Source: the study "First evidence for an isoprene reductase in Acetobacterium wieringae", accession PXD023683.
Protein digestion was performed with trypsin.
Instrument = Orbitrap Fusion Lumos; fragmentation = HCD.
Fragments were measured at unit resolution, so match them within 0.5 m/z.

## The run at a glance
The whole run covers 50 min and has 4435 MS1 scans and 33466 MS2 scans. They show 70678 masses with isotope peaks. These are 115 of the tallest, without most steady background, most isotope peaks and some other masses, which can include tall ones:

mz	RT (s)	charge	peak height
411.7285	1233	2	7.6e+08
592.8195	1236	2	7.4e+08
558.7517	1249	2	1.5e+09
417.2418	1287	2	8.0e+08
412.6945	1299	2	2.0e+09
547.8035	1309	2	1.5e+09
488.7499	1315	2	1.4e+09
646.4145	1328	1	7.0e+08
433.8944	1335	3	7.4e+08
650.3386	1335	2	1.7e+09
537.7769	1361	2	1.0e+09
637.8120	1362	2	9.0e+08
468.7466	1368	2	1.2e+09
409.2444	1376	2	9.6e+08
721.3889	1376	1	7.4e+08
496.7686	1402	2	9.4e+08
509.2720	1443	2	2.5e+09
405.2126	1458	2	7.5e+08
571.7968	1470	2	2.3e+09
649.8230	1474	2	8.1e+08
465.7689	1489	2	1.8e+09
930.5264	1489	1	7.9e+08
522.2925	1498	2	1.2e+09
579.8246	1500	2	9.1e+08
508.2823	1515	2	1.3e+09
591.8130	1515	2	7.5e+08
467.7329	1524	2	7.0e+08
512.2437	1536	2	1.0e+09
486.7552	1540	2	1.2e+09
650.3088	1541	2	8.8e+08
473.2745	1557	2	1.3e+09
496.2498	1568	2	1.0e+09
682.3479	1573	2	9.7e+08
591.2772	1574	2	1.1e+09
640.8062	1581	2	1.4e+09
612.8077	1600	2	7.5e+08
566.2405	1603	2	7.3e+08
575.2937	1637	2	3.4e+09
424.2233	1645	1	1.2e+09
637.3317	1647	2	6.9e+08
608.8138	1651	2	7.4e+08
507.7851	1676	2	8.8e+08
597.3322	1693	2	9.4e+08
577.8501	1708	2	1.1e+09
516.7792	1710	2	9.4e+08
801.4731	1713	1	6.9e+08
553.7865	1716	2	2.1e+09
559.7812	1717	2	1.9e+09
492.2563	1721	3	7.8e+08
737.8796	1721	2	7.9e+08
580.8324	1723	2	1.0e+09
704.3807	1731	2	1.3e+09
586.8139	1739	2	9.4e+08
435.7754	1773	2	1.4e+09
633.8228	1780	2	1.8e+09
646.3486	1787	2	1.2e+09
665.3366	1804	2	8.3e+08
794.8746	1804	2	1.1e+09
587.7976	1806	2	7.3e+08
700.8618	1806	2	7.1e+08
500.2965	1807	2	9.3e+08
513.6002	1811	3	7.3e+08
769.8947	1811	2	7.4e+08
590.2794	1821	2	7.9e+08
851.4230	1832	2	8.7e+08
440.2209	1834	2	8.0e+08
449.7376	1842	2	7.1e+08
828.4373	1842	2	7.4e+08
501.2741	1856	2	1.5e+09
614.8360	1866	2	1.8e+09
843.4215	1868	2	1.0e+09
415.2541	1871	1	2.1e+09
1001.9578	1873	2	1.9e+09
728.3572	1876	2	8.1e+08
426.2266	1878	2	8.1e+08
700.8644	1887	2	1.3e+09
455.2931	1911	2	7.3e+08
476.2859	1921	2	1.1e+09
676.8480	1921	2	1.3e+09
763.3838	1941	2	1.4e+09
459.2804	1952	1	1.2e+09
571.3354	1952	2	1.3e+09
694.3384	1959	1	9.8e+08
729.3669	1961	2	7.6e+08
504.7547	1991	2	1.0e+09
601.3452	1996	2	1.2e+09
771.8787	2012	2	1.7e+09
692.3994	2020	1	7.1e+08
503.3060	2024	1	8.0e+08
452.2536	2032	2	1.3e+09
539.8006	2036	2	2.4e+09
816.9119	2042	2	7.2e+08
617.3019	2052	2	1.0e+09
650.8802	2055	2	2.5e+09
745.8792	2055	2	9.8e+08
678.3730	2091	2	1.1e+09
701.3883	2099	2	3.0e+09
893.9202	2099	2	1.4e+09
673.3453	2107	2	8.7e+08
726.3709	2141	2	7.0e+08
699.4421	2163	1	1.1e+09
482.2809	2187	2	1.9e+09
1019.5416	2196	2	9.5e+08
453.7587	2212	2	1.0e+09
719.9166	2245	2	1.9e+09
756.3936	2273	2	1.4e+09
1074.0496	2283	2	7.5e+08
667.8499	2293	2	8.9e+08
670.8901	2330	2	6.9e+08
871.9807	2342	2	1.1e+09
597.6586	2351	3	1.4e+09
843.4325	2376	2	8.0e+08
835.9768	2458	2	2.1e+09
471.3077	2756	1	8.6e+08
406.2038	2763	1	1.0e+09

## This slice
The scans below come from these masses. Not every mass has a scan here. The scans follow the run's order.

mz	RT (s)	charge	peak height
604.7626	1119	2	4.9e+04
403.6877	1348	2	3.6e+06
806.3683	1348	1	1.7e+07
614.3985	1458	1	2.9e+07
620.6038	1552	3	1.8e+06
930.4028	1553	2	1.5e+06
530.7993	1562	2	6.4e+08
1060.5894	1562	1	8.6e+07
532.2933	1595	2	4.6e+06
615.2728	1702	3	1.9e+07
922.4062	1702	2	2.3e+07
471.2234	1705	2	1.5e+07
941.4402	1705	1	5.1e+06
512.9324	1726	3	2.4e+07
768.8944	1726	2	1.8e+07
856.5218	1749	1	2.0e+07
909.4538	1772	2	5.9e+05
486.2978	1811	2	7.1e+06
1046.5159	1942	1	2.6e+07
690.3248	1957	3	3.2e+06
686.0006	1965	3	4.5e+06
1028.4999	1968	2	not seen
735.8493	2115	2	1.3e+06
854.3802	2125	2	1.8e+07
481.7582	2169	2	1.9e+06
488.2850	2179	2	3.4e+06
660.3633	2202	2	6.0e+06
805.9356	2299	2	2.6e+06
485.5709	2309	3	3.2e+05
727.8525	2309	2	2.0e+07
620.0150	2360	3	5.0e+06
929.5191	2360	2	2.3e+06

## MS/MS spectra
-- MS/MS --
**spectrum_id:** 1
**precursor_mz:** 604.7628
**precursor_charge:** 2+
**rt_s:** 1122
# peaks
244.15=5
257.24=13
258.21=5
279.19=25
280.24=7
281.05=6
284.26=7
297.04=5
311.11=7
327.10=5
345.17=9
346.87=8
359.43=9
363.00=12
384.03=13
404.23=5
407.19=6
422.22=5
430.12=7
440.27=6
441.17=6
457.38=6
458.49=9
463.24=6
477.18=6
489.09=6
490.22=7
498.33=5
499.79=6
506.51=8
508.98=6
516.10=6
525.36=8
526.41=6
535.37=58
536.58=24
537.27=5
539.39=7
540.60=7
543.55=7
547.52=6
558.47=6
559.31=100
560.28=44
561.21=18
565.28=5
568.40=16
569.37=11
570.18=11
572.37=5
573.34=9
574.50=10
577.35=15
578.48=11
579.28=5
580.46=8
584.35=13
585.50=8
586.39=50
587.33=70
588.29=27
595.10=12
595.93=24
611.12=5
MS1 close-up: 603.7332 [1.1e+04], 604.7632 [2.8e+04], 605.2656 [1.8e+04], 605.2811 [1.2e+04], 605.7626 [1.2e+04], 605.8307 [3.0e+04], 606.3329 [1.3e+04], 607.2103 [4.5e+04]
Ranking: unidentified

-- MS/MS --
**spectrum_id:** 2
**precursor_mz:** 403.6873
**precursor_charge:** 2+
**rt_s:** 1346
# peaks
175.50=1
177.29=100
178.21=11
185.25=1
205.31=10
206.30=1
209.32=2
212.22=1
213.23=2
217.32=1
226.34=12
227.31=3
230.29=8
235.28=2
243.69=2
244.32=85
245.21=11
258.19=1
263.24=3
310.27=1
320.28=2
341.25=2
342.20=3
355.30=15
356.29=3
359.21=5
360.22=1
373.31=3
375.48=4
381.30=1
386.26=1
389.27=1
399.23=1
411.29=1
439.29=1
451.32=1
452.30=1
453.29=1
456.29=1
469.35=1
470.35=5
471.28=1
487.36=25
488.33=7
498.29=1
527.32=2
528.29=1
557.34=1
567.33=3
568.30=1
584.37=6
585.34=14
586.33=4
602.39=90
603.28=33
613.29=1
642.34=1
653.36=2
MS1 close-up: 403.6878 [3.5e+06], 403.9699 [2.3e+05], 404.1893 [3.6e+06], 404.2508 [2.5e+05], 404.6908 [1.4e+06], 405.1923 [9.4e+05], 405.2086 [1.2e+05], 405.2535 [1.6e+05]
Ranking:
* GFDNEPK (near certain)
Fragment annotation:
177.29,a2
205.31,b2
226.34,y2-H2O
244.32,y2 or y4^2
355.30,y3-H2O
373.31,y3
375.48,y6^2
470.35,y4-NH3
471.28,y4-NH3 isotope
487.36,y4
488.33,y4 isotope
584.37,y5-H2O
585.34,y5-NH3
586.33,y5-NH3 isotope
602.39,y5
603.28,y5 isotope

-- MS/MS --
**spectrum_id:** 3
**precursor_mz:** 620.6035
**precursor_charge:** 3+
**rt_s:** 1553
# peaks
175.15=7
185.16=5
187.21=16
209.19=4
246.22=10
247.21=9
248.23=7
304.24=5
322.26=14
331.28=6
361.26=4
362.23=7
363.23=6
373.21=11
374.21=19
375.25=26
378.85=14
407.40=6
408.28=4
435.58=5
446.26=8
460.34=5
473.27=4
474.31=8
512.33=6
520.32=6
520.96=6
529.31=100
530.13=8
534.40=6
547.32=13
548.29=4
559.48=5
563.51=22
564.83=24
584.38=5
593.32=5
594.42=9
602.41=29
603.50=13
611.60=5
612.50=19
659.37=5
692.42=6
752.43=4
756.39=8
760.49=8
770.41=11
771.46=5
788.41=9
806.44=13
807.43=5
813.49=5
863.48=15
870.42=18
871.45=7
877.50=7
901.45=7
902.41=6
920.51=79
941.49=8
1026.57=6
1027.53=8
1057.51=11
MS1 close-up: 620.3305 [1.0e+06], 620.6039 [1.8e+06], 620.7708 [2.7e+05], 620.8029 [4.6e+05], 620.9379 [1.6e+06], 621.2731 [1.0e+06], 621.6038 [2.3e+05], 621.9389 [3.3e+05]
Ranking:
* ETNKEGEMAGGPM(ox)YAMK (very likely)
* ETNKEGEMAGGPMYAM(ox)K (long shot)
Same sequence; the site is what is uncertain.
Fragment annotation under the best match:
175.15,y3^2
331.28,y3-H2O
378.85,y6^2
460.34,b8^2
473.27,b4
512.33,y4
584.38,b5-H2O
602.41,b5
603.50,b5 isotope
760.49,a7
770.41,b7-H2O
788.41,b7
806.44,y15-H2O^2
813.49,y7
870.42,y8
871.45,y8 isotope
901.45,b8-H2O
941.49,y9

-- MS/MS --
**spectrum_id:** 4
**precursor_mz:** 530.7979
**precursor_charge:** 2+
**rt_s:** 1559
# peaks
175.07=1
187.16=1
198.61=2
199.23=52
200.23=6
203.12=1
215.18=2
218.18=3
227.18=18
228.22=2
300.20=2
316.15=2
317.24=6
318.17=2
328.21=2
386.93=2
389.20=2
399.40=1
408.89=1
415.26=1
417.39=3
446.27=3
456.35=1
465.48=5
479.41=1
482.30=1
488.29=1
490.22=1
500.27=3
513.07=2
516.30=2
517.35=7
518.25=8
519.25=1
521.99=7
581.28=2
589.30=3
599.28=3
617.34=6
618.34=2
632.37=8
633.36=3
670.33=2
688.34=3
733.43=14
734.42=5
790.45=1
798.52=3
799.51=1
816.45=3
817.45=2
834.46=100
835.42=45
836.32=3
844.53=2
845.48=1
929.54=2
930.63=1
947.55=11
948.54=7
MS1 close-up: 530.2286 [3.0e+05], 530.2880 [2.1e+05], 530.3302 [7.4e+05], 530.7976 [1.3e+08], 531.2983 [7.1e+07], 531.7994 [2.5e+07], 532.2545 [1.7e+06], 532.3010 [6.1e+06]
Ranking:
* IITTDAEVAK (near certain)
Fragment annotation:
199.23,a2
218.18,y2
227.18,b2
317.24,y3
328.21,b3
446.27,y4
500.27,y5-NH3
517.35,y5
521.99,p-H2O^2
632.37,y6
633.36,y6 isotope
733.43,y7
734.42,y7 isotope
816.45,y8-H2O
834.46,y8
835.42,y8 isotope
929.54,y9-H2O
930.63,y9-H2O isotope
947.55,y9
948.54,y9 isotope

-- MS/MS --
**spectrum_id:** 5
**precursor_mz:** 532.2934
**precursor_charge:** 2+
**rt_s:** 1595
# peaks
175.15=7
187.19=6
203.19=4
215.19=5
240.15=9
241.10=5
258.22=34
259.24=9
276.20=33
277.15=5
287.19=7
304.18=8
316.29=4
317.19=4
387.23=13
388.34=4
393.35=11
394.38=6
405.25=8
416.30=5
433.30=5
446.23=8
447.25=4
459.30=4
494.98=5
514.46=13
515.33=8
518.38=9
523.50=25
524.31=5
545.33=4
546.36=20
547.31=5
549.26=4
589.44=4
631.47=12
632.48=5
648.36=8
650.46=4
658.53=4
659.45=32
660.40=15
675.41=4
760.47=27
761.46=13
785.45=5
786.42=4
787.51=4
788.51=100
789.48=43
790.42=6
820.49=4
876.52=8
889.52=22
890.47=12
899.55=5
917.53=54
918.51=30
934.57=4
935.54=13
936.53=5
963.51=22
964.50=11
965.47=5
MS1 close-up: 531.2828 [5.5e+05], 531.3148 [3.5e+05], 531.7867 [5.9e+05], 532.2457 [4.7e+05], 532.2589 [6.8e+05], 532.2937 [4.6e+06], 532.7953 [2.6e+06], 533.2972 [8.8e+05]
Ranking:
* FREIIEEK (near certain)
Fragment annotation:
258.22,y2-H2O
276.20,y2 or a2
287.19,b2-NH3
304.18,b2
316.29,y5^2
387.23,y3-H2O
388.34,y3-H2O isotope
405.25,y3 or a3
416.30,b3-NH3
433.30,b3
518.38,y4
523.50,p-H2O^2
546.36,b4
547.31,b4 isotope
631.47,y5
632.48,y5 isotope
659.45,b5
660.40,b5 isotope
760.47,y6
761.46,y6 isotope
788.51,b6
789.48,b6 isotope
889.52,a7
917.53,b7
918.51,b7 isotope

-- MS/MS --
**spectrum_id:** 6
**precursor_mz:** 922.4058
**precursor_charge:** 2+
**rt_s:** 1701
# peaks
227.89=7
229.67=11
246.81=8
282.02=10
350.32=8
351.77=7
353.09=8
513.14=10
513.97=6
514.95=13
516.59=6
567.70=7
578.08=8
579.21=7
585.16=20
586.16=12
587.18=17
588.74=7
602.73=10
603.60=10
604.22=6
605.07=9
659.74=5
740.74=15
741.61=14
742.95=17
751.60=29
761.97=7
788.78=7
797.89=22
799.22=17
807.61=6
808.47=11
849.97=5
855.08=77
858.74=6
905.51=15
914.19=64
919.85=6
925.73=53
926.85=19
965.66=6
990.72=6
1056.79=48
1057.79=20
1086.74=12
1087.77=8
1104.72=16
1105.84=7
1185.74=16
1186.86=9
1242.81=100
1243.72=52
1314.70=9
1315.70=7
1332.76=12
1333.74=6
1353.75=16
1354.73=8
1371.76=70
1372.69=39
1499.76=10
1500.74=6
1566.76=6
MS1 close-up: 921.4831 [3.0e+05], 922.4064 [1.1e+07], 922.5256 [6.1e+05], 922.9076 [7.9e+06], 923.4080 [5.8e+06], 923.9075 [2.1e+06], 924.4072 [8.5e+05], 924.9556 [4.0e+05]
Against scan 3, the neutral mass is about 15.99 Da lighter. The peaks in common include scan 3's b5 and b7. Moved by the same mass: scan 3's y9 to 925.73.
Ranking:
* ETNKEGEMAGGPMYAMK (near certain)
Fragment annotation:
602.73,b5
659.74,b6
740.74,y6
788.78,b7
807.61,y15^2
919.85,b8
925.73,y9
926.85,y9 isotope
990.72,b9
1056.79,y10
1057.79,y10 isotope
1086.74,b11-H2O
1104.72,b11
1105.84,b11 isotope
1185.74,y11
1186.86,y11 isotope
1242.81,y12
1243.72,y12 isotope
1314.70,b13-H2O
1332.76,b13
1333.74,b13 isotope
1353.75,y13-H2O
1354.73,y13-H2O isotope
1371.76,y13
1372.69,y13 isotope
1499.76,y14
1500.74,y14 isotope
1566.76,b15

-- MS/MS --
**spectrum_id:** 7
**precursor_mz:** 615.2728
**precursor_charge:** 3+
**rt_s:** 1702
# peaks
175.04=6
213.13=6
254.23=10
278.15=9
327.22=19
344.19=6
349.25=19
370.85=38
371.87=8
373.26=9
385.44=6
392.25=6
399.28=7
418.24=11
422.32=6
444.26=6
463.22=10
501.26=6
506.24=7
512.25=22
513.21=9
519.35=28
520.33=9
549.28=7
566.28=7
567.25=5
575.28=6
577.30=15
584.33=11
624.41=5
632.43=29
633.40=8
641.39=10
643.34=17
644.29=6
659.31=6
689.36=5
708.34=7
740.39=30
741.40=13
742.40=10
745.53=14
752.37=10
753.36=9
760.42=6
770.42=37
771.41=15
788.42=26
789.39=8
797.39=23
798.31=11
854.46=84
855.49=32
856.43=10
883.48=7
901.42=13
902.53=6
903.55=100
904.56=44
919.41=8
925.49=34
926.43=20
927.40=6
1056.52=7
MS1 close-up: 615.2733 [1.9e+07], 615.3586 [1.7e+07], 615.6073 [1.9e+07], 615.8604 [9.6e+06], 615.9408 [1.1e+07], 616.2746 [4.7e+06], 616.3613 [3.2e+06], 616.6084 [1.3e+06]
The same neutral mass as scan 6, at another charge and at about the same time. Shared peaks include scan 6's b6, b7, b8, y6, y9 and y10.
Ranking:
* ETNKEGEMAGGPMYAMK (near certain)
Fragment annotation:
213.13,b2-H2O
278.15,y2
327.22,b3-H2O
349.25,y3
370.85,y6^2
399.28,y7^2
463.22,y9^2
512.25,y4
513.21,y4 isotope
584.33,b5-H2O or y11-H2O^2
641.39,b6-H2O
643.34,y5
644.29,y5 isotope
659.31,b6
740.39,y6
741.40,y6 isotope
760.42,a7
770.42,b7-H2O
788.42,b7
789.39,b7 isotope
797.39,y7
798.31,y7 isotope
854.46,y8
855.49,y8 isotope
901.42,b8-H2O
902.53,b8-H2O isotope
919.41,b8
925.49,y9
926.43,y9 isotope
1056.52,y10

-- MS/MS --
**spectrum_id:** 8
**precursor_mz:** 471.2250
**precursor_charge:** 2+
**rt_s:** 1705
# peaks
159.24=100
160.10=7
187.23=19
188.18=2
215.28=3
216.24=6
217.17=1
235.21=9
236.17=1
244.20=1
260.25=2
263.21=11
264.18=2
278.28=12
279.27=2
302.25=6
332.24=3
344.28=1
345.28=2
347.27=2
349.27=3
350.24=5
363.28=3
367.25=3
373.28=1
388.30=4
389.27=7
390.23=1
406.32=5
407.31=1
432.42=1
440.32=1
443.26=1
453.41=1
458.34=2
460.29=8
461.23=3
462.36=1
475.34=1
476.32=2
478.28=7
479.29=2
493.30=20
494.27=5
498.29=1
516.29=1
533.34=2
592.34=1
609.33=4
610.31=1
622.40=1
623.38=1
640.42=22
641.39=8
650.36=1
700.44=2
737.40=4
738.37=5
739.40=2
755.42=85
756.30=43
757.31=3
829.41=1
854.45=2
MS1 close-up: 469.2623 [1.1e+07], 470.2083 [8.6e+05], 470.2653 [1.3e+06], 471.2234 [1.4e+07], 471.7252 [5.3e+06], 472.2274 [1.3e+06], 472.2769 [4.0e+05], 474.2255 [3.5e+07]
Ranking:
* SVDFSQMK (near certain)
Fragment annotation:
159.24,a2
187.23,b2
260.25,y2-H2O
278.28,y2
302.25,b3
388.30,y3-H2O
389.27,y3-NH3
390.23,y3-NH3 isotope
406.32,y3
407.31,y3 isotope
476.32,y4-NH3
493.30,y4
494.27,y4 isotope
640.42,y5
641.39,y5 isotope
737.40,y6-H2O
738.37,y6-NH3
739.40,y6-NH3 isotope
755.42,y6
756.30,y6 isotope

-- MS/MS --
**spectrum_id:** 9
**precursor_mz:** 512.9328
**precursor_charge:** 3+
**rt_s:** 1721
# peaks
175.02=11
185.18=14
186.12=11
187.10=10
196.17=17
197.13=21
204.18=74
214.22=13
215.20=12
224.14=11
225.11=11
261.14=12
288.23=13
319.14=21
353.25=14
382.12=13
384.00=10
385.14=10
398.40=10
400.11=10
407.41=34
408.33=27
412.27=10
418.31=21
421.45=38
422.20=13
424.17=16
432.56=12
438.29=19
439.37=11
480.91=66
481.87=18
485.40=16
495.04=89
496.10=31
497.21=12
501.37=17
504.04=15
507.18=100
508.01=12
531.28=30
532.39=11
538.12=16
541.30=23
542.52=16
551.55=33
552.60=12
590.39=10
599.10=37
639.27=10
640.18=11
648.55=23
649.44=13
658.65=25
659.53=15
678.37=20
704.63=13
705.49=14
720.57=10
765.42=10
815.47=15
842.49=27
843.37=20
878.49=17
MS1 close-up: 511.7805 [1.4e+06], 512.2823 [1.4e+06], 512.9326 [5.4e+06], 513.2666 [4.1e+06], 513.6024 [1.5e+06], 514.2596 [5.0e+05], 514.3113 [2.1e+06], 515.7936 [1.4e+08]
Ranking:
* QLVDHEHFLVN(deam)GK (near certain)
Fragment annotation:
204.18,y2
224.14,b2-H2O
319.14,y3
418.31,y4
507.18,p-H2O^3
531.28,y5
532.39,y5 isotope
541.30,y9^2
599.10,y10^2
648.55,y11^2
678.37,y6
815.47,y7

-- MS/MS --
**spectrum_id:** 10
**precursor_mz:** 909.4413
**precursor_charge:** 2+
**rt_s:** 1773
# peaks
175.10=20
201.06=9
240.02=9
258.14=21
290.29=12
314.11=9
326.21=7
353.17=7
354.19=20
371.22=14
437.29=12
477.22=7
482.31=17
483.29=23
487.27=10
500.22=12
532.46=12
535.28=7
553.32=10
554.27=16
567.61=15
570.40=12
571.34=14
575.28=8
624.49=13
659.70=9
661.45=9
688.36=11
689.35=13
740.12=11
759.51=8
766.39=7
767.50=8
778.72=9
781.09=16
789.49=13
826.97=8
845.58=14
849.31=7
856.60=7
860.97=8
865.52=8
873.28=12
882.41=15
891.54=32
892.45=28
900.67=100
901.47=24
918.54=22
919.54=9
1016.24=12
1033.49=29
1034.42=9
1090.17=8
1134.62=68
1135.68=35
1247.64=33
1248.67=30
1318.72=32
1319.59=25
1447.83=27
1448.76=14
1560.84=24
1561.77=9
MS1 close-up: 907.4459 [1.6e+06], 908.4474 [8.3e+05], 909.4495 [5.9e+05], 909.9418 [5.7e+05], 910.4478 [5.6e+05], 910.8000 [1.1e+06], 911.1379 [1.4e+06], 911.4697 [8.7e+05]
Ranking:
* QELEAITDEKEIEDR (near certain)
Fragment annotation:
175.10,y1
258.14,b2
290.29,y2
353.17,b3-H2O
354.19,b3-NH3
371.22,b3
482.31,b4-H2O
483.29,b4-NH3
500.22,b4
532.46,y4
553.32,b5-H2O
554.27,b5-NH3
571.34,b5
624.49,y10^2
661.45,y5
767.50,b7-H2O
781.09,y13^2
789.49,y6
845.58,y14^2
882.41,b8-H2O
900.67,p-H2O^2
918.54,y7
919.54,y7 isotope
1033.49,y8
1034.42,y8 isotope
1134.62,y9
1135.68,y9 isotope
1247.64,y10
1248.67,y10 isotope
1318.72,y11
1319.59,y11 isotope
1447.83,y12
1448.76,y12 isotope
1560.84,y13
1561.77,y13 isotope

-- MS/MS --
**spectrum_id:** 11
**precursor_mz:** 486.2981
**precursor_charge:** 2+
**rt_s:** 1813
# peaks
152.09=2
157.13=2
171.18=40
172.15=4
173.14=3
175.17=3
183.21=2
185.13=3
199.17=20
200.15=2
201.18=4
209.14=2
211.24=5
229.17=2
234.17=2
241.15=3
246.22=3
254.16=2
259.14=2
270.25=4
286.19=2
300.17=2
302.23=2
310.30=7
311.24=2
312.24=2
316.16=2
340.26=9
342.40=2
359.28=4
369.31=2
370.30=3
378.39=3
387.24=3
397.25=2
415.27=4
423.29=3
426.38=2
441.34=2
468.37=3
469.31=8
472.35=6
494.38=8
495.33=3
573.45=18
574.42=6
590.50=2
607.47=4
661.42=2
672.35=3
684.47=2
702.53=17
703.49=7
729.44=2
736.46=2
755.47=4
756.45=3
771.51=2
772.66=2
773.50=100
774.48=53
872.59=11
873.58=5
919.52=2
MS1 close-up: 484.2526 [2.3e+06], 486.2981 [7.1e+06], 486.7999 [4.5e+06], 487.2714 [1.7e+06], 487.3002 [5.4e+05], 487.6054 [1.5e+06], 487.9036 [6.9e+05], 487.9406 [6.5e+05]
Ranking:
* VVAETLIAR (near certain)
Fragment annotation:
171.18,a2
175.17,y1
199.17,b2
229.17,y2-NH3
246.22,y2
270.25,b3
359.28,y3
387.24,y7^2
573.45,y5
574.42,y5 isotope
684.47,y6-H2O
702.53,y6
703.49,y6 isotope
755.47,y7-H2O
773.50,y7
774.48,y7 isotope
872.59,y8
873.58,y8 isotope

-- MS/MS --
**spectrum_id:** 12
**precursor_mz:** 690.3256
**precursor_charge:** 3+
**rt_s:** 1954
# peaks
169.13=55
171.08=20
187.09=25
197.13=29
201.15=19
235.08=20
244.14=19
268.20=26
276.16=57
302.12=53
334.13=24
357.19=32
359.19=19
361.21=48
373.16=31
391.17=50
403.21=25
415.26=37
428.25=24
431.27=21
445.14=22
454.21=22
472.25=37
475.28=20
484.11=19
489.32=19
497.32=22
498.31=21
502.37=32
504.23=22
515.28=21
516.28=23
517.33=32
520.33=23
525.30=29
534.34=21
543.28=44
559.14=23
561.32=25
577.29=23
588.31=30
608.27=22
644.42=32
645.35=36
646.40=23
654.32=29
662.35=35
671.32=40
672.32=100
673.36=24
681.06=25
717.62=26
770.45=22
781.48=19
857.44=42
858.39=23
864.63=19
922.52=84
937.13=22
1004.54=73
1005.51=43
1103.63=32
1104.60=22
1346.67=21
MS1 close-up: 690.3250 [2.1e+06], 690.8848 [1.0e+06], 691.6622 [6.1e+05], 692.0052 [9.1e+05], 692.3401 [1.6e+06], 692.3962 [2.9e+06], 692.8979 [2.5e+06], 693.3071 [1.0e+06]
Ranking:
* PVAYYENEVFSVHEETR (near certain)
Fragment annotation:
169.13,a2
197.13,b2
268.20,b3
276.16,y2
403.21,a4
431.27,b4
484.11,b8^2
516.28,y4-H2O
534.34,y4
654.32,y5-NH3
671.32,y5
770.45,y6
857.44,y7
858.39,y7 isotope
937.13,y15^2
1004.54,y8
1005.51,y8 isotope
1103.63,y9
1104.60,y9 isotope
1346.67,y11

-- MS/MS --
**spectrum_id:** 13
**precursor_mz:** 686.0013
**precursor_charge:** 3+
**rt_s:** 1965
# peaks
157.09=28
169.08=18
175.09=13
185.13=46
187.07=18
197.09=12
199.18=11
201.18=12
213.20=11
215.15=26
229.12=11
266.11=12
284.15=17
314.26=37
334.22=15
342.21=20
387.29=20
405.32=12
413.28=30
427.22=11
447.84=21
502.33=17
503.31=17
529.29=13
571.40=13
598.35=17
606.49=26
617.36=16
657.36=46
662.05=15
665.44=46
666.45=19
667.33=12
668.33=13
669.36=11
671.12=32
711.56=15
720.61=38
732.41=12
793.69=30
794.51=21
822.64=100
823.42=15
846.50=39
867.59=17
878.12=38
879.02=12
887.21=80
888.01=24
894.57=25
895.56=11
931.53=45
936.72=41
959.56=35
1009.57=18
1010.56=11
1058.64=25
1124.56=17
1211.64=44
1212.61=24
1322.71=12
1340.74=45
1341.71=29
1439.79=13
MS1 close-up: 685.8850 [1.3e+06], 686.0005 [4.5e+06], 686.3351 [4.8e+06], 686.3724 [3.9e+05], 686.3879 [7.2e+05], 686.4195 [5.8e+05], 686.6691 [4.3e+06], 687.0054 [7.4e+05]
Ranking:
* SPVEGFVESDDTKYDVIR (near certain)
Fragment annotation:
157.09,a2 or y1-H2O
175.09,y1
185.13,b2
284.15,b3
387.29,y3
413.28,b4
447.84,y7^2 or y11^3
502.33,y4
606.49,y10^2
617.36,b6
657.36,y17^3
662.05,y11-H2O^2
665.44,y5
666.45,y5 isotope
671.12,y11^2
711.56,y12-H2O^2
720.61,y12^2
793.69,y6 or y13^2
822.64,y14^2
878.12,y15-H2O^2
887.21,y15^2
894.57,y7
895.56,y7 isotope
936.72,y16^2
1009.57,y8
1010.56,y8 isotope
1124.56,y9
1211.64,y10
1212.61,y10 isotope
1322.71,y11-H2O
1340.74,y11
1341.71,y11 isotope
1439.79,y12

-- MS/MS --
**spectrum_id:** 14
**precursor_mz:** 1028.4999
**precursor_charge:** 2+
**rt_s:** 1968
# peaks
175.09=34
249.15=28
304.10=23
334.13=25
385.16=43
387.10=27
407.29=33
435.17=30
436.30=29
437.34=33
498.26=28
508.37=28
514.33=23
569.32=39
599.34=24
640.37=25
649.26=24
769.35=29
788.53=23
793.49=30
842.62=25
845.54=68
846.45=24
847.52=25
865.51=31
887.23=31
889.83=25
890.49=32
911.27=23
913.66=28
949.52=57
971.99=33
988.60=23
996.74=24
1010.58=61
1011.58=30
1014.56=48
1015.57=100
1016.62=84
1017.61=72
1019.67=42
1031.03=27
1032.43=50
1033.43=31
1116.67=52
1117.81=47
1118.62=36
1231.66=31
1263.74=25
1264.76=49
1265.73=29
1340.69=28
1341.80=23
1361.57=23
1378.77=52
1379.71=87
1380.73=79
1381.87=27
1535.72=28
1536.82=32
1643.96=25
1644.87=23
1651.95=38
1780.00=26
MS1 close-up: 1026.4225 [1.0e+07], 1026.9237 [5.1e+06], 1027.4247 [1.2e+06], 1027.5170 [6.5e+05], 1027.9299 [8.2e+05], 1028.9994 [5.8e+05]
The same neutral mass as scan 13, at another charge and at about the same time. The peaks in common include that scan's y1, y3, y11 and y15^2.
Ranking:
* SPVEGFVESDDTKYDVIR (very likely)
Fragment annotation:
175.09,y1
385.16,a4
387.10,y3
599.34,b6-H2O
793.49,y6
845.54,b8
846.45,b8 isotope
887.23,y15^2
1019.67,p-H2O^2
1263.74,b12
1340.69,y11
1341.80,y11 isotope
1643.96,y14
1644.87,y14 isotope

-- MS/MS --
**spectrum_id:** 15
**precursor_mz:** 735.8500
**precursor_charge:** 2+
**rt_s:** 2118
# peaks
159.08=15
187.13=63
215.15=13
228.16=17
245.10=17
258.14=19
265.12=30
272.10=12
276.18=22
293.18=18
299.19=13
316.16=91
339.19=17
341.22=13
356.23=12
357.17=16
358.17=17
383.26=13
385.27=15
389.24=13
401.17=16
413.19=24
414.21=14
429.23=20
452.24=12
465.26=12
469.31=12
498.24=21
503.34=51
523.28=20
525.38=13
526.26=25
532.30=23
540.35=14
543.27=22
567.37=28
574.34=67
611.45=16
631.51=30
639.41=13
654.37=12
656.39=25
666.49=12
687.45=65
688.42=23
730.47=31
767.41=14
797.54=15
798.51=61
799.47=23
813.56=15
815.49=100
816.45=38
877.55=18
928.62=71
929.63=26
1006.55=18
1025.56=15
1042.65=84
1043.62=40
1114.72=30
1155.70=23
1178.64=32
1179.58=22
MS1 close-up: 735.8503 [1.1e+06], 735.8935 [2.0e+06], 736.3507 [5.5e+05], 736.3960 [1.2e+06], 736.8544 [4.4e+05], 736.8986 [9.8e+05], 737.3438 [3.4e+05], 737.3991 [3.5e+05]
Ranking:
* YEGDEFVVLM(ox)PR (very likely)
Fragment annotation:
265.12,a2
272.10,y2
293.18,b2
401.17,y3-H2O
465.26,b4
532.30,y4
631.51,y5
654.37,y11^2
730.47,y6
877.55,y7
1006.55,y8
1178.64,y10
1179.58,y10 isotope

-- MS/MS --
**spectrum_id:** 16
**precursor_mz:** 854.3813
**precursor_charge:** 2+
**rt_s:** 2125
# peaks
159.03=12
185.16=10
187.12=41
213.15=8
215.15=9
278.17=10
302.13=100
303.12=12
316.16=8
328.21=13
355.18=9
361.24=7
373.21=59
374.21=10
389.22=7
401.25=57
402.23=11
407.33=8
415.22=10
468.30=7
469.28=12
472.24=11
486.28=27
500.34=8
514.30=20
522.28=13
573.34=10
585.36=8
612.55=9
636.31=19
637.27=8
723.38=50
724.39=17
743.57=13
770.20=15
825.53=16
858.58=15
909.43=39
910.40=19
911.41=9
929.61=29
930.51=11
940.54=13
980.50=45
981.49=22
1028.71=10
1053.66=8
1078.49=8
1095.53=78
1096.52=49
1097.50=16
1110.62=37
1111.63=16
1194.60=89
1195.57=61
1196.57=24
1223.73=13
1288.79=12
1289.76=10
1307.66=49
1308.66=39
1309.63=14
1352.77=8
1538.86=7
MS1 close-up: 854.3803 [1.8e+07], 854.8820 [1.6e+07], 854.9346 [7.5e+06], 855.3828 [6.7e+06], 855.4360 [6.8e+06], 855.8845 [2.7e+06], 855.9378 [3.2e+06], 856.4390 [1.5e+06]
Ranking:
* GEDVIVDAWSNDEMK (near certain)
Fragment annotation:
187.12,b2
278.17,y2
302.13,b3
373.21,a4
389.22,y3-H2O
401.25,b4
402.23,b4 isotope
407.33,y3
486.28,a5
514.30,b5
522.28,y4
585.36,a6
636.31,y5
637.27,y5 isotope
723.38,y6
724.39,y6 isotope
909.43,y7
910.40,y7 isotope
980.50,y8
981.49,y8 isotope
1078.49,y9-NH3
1095.53,y9
1096.52,y9 isotope
1194.60,y10
1195.57,y10 isotope
1307.66,y11
1308.66,y11 isotope

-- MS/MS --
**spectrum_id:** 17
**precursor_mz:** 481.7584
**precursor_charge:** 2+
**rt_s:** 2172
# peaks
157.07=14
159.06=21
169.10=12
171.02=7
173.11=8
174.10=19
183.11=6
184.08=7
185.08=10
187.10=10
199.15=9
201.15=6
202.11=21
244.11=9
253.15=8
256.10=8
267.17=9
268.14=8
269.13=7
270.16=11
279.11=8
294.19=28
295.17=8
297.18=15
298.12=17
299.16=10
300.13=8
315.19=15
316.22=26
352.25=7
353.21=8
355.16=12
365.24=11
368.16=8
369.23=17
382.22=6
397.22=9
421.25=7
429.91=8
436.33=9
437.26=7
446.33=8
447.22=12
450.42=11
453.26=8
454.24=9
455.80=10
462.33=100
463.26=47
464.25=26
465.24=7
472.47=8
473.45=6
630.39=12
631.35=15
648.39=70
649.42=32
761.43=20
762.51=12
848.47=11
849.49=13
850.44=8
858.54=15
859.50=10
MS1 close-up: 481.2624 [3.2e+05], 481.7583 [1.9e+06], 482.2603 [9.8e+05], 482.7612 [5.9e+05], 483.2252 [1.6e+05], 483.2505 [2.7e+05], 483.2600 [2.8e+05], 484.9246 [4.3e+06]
Ranking:
* NSLWPAFK (near certain)
Fragment annotation:
159.06,W immonium
174.10,a2
184.08,b2-H2O
185.08,b2-NH3
202.11,b2
294.19,y2
297.18,b3-H2O
298.12,b3-NH3
315.19,b3
365.24,y3
462.33,y4
631.35,y5-NH3
648.39,y5
649.42,y5 isotope
761.43,y6
762.51,y6 isotope
848.47,y7

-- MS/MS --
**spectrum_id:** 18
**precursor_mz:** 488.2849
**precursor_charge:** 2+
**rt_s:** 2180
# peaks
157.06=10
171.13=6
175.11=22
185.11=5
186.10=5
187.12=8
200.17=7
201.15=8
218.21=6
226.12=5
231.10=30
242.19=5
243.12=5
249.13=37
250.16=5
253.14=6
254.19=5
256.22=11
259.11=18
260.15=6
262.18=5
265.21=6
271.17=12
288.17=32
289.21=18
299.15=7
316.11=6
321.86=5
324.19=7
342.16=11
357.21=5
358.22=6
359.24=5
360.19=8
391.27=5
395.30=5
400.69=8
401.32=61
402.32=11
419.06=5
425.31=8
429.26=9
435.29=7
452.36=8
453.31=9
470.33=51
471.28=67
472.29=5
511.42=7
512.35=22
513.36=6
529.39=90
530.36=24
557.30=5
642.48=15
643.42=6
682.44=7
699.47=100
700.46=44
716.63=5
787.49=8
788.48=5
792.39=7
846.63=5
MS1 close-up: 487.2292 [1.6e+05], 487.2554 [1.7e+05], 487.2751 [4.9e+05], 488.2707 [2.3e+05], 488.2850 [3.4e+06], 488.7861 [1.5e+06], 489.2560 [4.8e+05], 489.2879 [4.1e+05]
Ranking:
* EFGLQIIR (near certain)
Fragment annotation:
157.06,y1-H2O
175.11,y1
249.13,a2
259.11,b2-H2O
265.21,y4^2
271.17,y2-NH3
288.17,y2
316.11,b3-H2O
401.32,y3
402.32,y3 isotope
429.26,b4-H2O
512.35,y4-NH3
513.36,y4-NH3 isotope
529.39,y4
530.36,y4 isotope
557.30,b5-H2O
642.48,y5
643.42,y5 isotope
682.44,y6-NH3
699.47,y6
700.46,y6 isotope
846.63,y7

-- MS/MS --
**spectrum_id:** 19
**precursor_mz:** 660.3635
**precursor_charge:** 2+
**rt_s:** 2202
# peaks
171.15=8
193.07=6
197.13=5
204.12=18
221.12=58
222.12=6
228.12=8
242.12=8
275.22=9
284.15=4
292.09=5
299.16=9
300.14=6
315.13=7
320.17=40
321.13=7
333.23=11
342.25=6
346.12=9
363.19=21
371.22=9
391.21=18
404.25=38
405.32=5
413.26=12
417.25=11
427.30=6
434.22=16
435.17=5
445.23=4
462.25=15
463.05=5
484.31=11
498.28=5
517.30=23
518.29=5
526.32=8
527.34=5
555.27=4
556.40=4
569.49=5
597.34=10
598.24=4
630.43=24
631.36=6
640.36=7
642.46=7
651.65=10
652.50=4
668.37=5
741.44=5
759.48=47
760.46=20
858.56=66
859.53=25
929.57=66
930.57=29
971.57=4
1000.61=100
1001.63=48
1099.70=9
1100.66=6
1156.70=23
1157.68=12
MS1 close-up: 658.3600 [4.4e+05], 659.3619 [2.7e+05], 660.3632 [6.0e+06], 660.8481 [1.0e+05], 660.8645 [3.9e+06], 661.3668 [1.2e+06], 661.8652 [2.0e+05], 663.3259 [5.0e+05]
Ranking:
* YGVAAVELIAEGK (near certain)
Fragment annotation:
193.07,a2
204.12,y2
221.12,b2
315.13,y3-H2O
320.17,b3
333.23,y3
363.19,a4
371.22,y7-H2O^2
391.21,b4
404.25,y4
405.32,y4 isotope
434.22,a5
445.23,b5-NH3
462.25,b5
517.30,y5
518.29,y5 isotope
630.43,y6
631.36,y6 isotope
651.65,p-H2O^2
741.44,y7-H2O
759.48,y7
760.46,y7 isotope
858.56,y8
859.53,y8 isotope
929.57,y9
930.57,y9 isotope
1000.61,y10
1001.63,y10 isotope
1099.70,y11
1100.66,y11 isotope
1156.70,y12
1157.68,y12 isotope

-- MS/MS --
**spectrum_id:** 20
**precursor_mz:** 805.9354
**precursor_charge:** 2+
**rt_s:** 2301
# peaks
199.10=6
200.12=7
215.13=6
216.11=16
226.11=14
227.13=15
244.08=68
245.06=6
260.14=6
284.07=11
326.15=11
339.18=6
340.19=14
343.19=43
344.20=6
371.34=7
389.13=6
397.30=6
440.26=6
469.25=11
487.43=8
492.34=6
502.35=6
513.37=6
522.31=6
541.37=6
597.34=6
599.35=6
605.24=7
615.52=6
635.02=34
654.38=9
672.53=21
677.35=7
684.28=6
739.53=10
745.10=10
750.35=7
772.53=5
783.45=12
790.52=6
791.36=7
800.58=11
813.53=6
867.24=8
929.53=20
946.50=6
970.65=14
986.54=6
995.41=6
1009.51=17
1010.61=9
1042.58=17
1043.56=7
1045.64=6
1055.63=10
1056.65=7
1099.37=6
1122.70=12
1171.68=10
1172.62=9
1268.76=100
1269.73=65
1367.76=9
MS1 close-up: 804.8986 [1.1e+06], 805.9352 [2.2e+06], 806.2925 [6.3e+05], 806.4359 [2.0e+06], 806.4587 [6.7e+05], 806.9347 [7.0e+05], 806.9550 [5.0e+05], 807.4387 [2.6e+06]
Ranking:
* NEVPEIEQGLLEIK (near certain)
Fragment annotation:
216.11,a2
226.11,b2-H2O
227.13,b2-NH3
244.08,b2
260.14,y2
326.15,b3-NH3
343.19,b3
371.34,y3-H2O
389.13,y3
440.26,b4
502.35,y4
541.37,a5
597.34,y5-H2O
615.52,y5
635.02,y11^2
654.38,a6
672.53,y6
783.45,y7-NH3 or a7
800.58,y7
929.53,y8
1042.58,y9
1043.56,y9 isotope
1171.68,y10
1172.62,y10 isotope
1268.76,y11
1269.73,y11 isotope
1367.76,y12

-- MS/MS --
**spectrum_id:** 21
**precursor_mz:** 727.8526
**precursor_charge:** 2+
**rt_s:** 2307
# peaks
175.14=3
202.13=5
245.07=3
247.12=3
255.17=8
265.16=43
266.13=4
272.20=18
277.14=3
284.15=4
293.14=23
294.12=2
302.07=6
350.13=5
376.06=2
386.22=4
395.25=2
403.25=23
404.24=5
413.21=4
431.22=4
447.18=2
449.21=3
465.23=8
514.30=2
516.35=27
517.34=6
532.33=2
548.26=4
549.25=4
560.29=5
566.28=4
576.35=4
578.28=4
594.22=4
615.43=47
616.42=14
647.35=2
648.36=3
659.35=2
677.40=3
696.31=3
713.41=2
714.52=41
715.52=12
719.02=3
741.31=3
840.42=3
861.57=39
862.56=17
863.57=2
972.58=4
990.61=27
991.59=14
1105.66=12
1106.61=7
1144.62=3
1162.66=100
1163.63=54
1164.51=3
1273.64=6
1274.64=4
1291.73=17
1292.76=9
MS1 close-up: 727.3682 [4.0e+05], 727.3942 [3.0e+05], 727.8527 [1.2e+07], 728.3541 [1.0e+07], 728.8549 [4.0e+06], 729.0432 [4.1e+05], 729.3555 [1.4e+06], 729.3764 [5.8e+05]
Compared with scan 15, this peptide measures about 15.99 Da lighter. Shared peaks include scan 15's b2, b4 and y2. Shifted by that mass: scan 15's y4 to 516.35, y5 to 615.43, y6 to 714.52, y7 to 861.57, y8 to 990.61.
Ranking:
* YEGDEFVVLMPR (near certain)
Fragment annotation:
175.14,y1
255.17,y2-NH3
265.16,a2
272.20,y2
293.14,b2
350.13,b3
386.22,y3-NH3
403.25,y3
404.24,y3 isotope
447.18,b4-H2O
465.23,b4
516.35,y4
517.34,y4 isotope
566.28,a5
576.35,b5-H2O
594.22,b5
615.43,y5
616.42,y5 isotope
713.41,a6
714.52,y6
715.52,y6 isotope
719.02,p-H2O^2
741.31,b6
840.42,b7
861.57,y7
862.56,y7 isotope
972.58,y8-H2O
990.61,y8
991.59,y8 isotope
1105.66,y9
1106.61,y9 isotope
1144.62,y10-H2O
1162.66,y10
1163.63,y10 isotope
1273.64,y11-H2O
1291.73,y11
1292.76,y11 isotope

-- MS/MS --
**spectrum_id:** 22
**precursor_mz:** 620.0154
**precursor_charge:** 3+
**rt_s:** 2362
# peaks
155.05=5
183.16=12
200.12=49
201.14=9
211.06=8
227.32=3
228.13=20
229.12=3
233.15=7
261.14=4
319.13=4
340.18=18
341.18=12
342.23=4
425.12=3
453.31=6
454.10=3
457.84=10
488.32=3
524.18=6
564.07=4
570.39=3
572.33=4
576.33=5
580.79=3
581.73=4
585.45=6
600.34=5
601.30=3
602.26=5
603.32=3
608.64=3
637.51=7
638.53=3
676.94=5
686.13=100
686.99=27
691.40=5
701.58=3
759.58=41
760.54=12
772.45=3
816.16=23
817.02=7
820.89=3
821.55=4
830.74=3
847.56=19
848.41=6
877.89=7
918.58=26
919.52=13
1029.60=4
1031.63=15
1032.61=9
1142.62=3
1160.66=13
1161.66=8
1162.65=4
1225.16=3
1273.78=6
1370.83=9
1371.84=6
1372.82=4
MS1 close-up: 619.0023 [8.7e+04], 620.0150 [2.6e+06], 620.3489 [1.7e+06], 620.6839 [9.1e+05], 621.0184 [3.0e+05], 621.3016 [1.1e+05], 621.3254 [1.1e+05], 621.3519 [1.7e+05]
Ranking:
* NILFPLEIAGVDKETAK (near certain)
Fragment annotation:
200.12,a2 or y2-H2O
211.06,b2-NH3
228.13,b2
319.13,y3
457.84,y13^3
488.32,b4
576.33,y5
580.79,y11^2
585.45,b5
637.51,y12^2
676.94,y13-H2O^2
686.13,y13^2
691.40,y6
759.58,y14^2
772.45,y7-H2O
816.16,y15^2
847.56,y8 or b16-H2O^2
918.58,y9
919.52,y9 isotope
1031.63,y10
1032.61,y10 isotope
1142.62,y11-H2O
1160.66,y11
1161.66,y11 isotope
1273.78,y12
1370.83,y13
1371.84,y13 isotope

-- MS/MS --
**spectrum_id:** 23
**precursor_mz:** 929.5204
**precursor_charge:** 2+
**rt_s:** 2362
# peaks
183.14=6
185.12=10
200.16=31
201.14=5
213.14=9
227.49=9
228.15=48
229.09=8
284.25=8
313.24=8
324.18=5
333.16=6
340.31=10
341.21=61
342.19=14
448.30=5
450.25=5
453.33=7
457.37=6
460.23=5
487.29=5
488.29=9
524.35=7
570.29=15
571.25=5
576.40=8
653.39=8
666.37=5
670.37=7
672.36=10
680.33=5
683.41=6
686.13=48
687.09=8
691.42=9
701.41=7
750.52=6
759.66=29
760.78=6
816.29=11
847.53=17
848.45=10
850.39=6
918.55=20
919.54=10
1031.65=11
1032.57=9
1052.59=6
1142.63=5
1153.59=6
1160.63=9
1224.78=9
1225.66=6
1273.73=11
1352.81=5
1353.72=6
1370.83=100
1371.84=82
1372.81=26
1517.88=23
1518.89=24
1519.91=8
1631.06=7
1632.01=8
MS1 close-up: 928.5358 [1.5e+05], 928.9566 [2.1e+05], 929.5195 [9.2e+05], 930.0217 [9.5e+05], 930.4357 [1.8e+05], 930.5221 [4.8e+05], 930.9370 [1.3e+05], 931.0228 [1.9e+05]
The same neutral mass as scan 22, at another charge and at about the same time. Recurring here: that scan's y9, y10, y11, y12, y13, y13^2, y14^2 and y15^2.
Ranking:
* NILFPLEIAGVDKETAK (near certain)
Fragment annotation:
200.16,a2
228.15,b2
313.24,a3
324.18,b3-NH3
341.21,b3
448.30,y4
460.23,a4
488.29,b4
576.40,y5
670.37,a6
680.33,b6-H2O
686.13,y13^2
691.42,y6
750.52,y14-H2O^2
759.66,y14^2
816.29,y15^2
847.53,y8
848.45,y8 isotope
918.55,y9
919.54,y9 isotope
1031.65,y10
1142.63,y11-H2O
1160.63,y11
1273.73,y12
1352.81,y13-H2O
1353.72,y13-NH3
1370.83,y13
1371.84,y13 isotope
1517.88,y14
1518.89,y14 isotope
1631.06,y15
1632.01,y15 isotope

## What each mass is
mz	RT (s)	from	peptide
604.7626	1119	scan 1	not assigned
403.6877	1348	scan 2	GFDNEPK
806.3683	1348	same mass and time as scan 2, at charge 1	GFDNEPK
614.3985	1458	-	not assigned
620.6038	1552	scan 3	ETNKEGEMAGGPM(ox)YAMK (site uncertain)
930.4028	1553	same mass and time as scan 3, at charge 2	ETNKEGEMAGGPM(ox)YAMK (site uncertain)
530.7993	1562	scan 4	IITTDAEVAK
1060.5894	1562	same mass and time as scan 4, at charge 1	IITTDAEVAK
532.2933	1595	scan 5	FREIIEEK
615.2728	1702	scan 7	ETNKEGEMAGGPMYAMK
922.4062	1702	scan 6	ETNKEGEMAGGPMYAMK
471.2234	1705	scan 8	SVDFSQMK
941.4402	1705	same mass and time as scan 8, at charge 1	SVDFSQMK
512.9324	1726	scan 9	QLVDHEHFLVN(deam)GK
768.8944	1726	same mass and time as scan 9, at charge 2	QLVDHEHFLVN(deam)GK
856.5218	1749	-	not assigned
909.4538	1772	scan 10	QELEAITDEKEIEDR
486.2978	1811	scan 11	VVAETLIAR
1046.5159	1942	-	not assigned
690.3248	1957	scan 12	PVAYYENEVFSVHEETR
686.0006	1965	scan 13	SPVEGFVESDDTKYDVIR
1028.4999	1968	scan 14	SPVEGFVESDDTKYDVIR
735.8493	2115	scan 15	YEGDEFVVLM(ox)PR
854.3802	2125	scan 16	GEDVIVDAWSNDEMK
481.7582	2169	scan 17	NSLWPAFK
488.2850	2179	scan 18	EFGLQIIR
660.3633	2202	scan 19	YGVAAVELIAEGK
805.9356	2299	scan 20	NEVPEIEQGLLEIK
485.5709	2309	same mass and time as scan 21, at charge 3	YEGDEFVVLMPR
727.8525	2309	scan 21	YEGDEFVVLMPR
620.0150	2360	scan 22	NILFPLEIAGVDKETAK
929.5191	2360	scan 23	NILFPLEIAGVDKETAK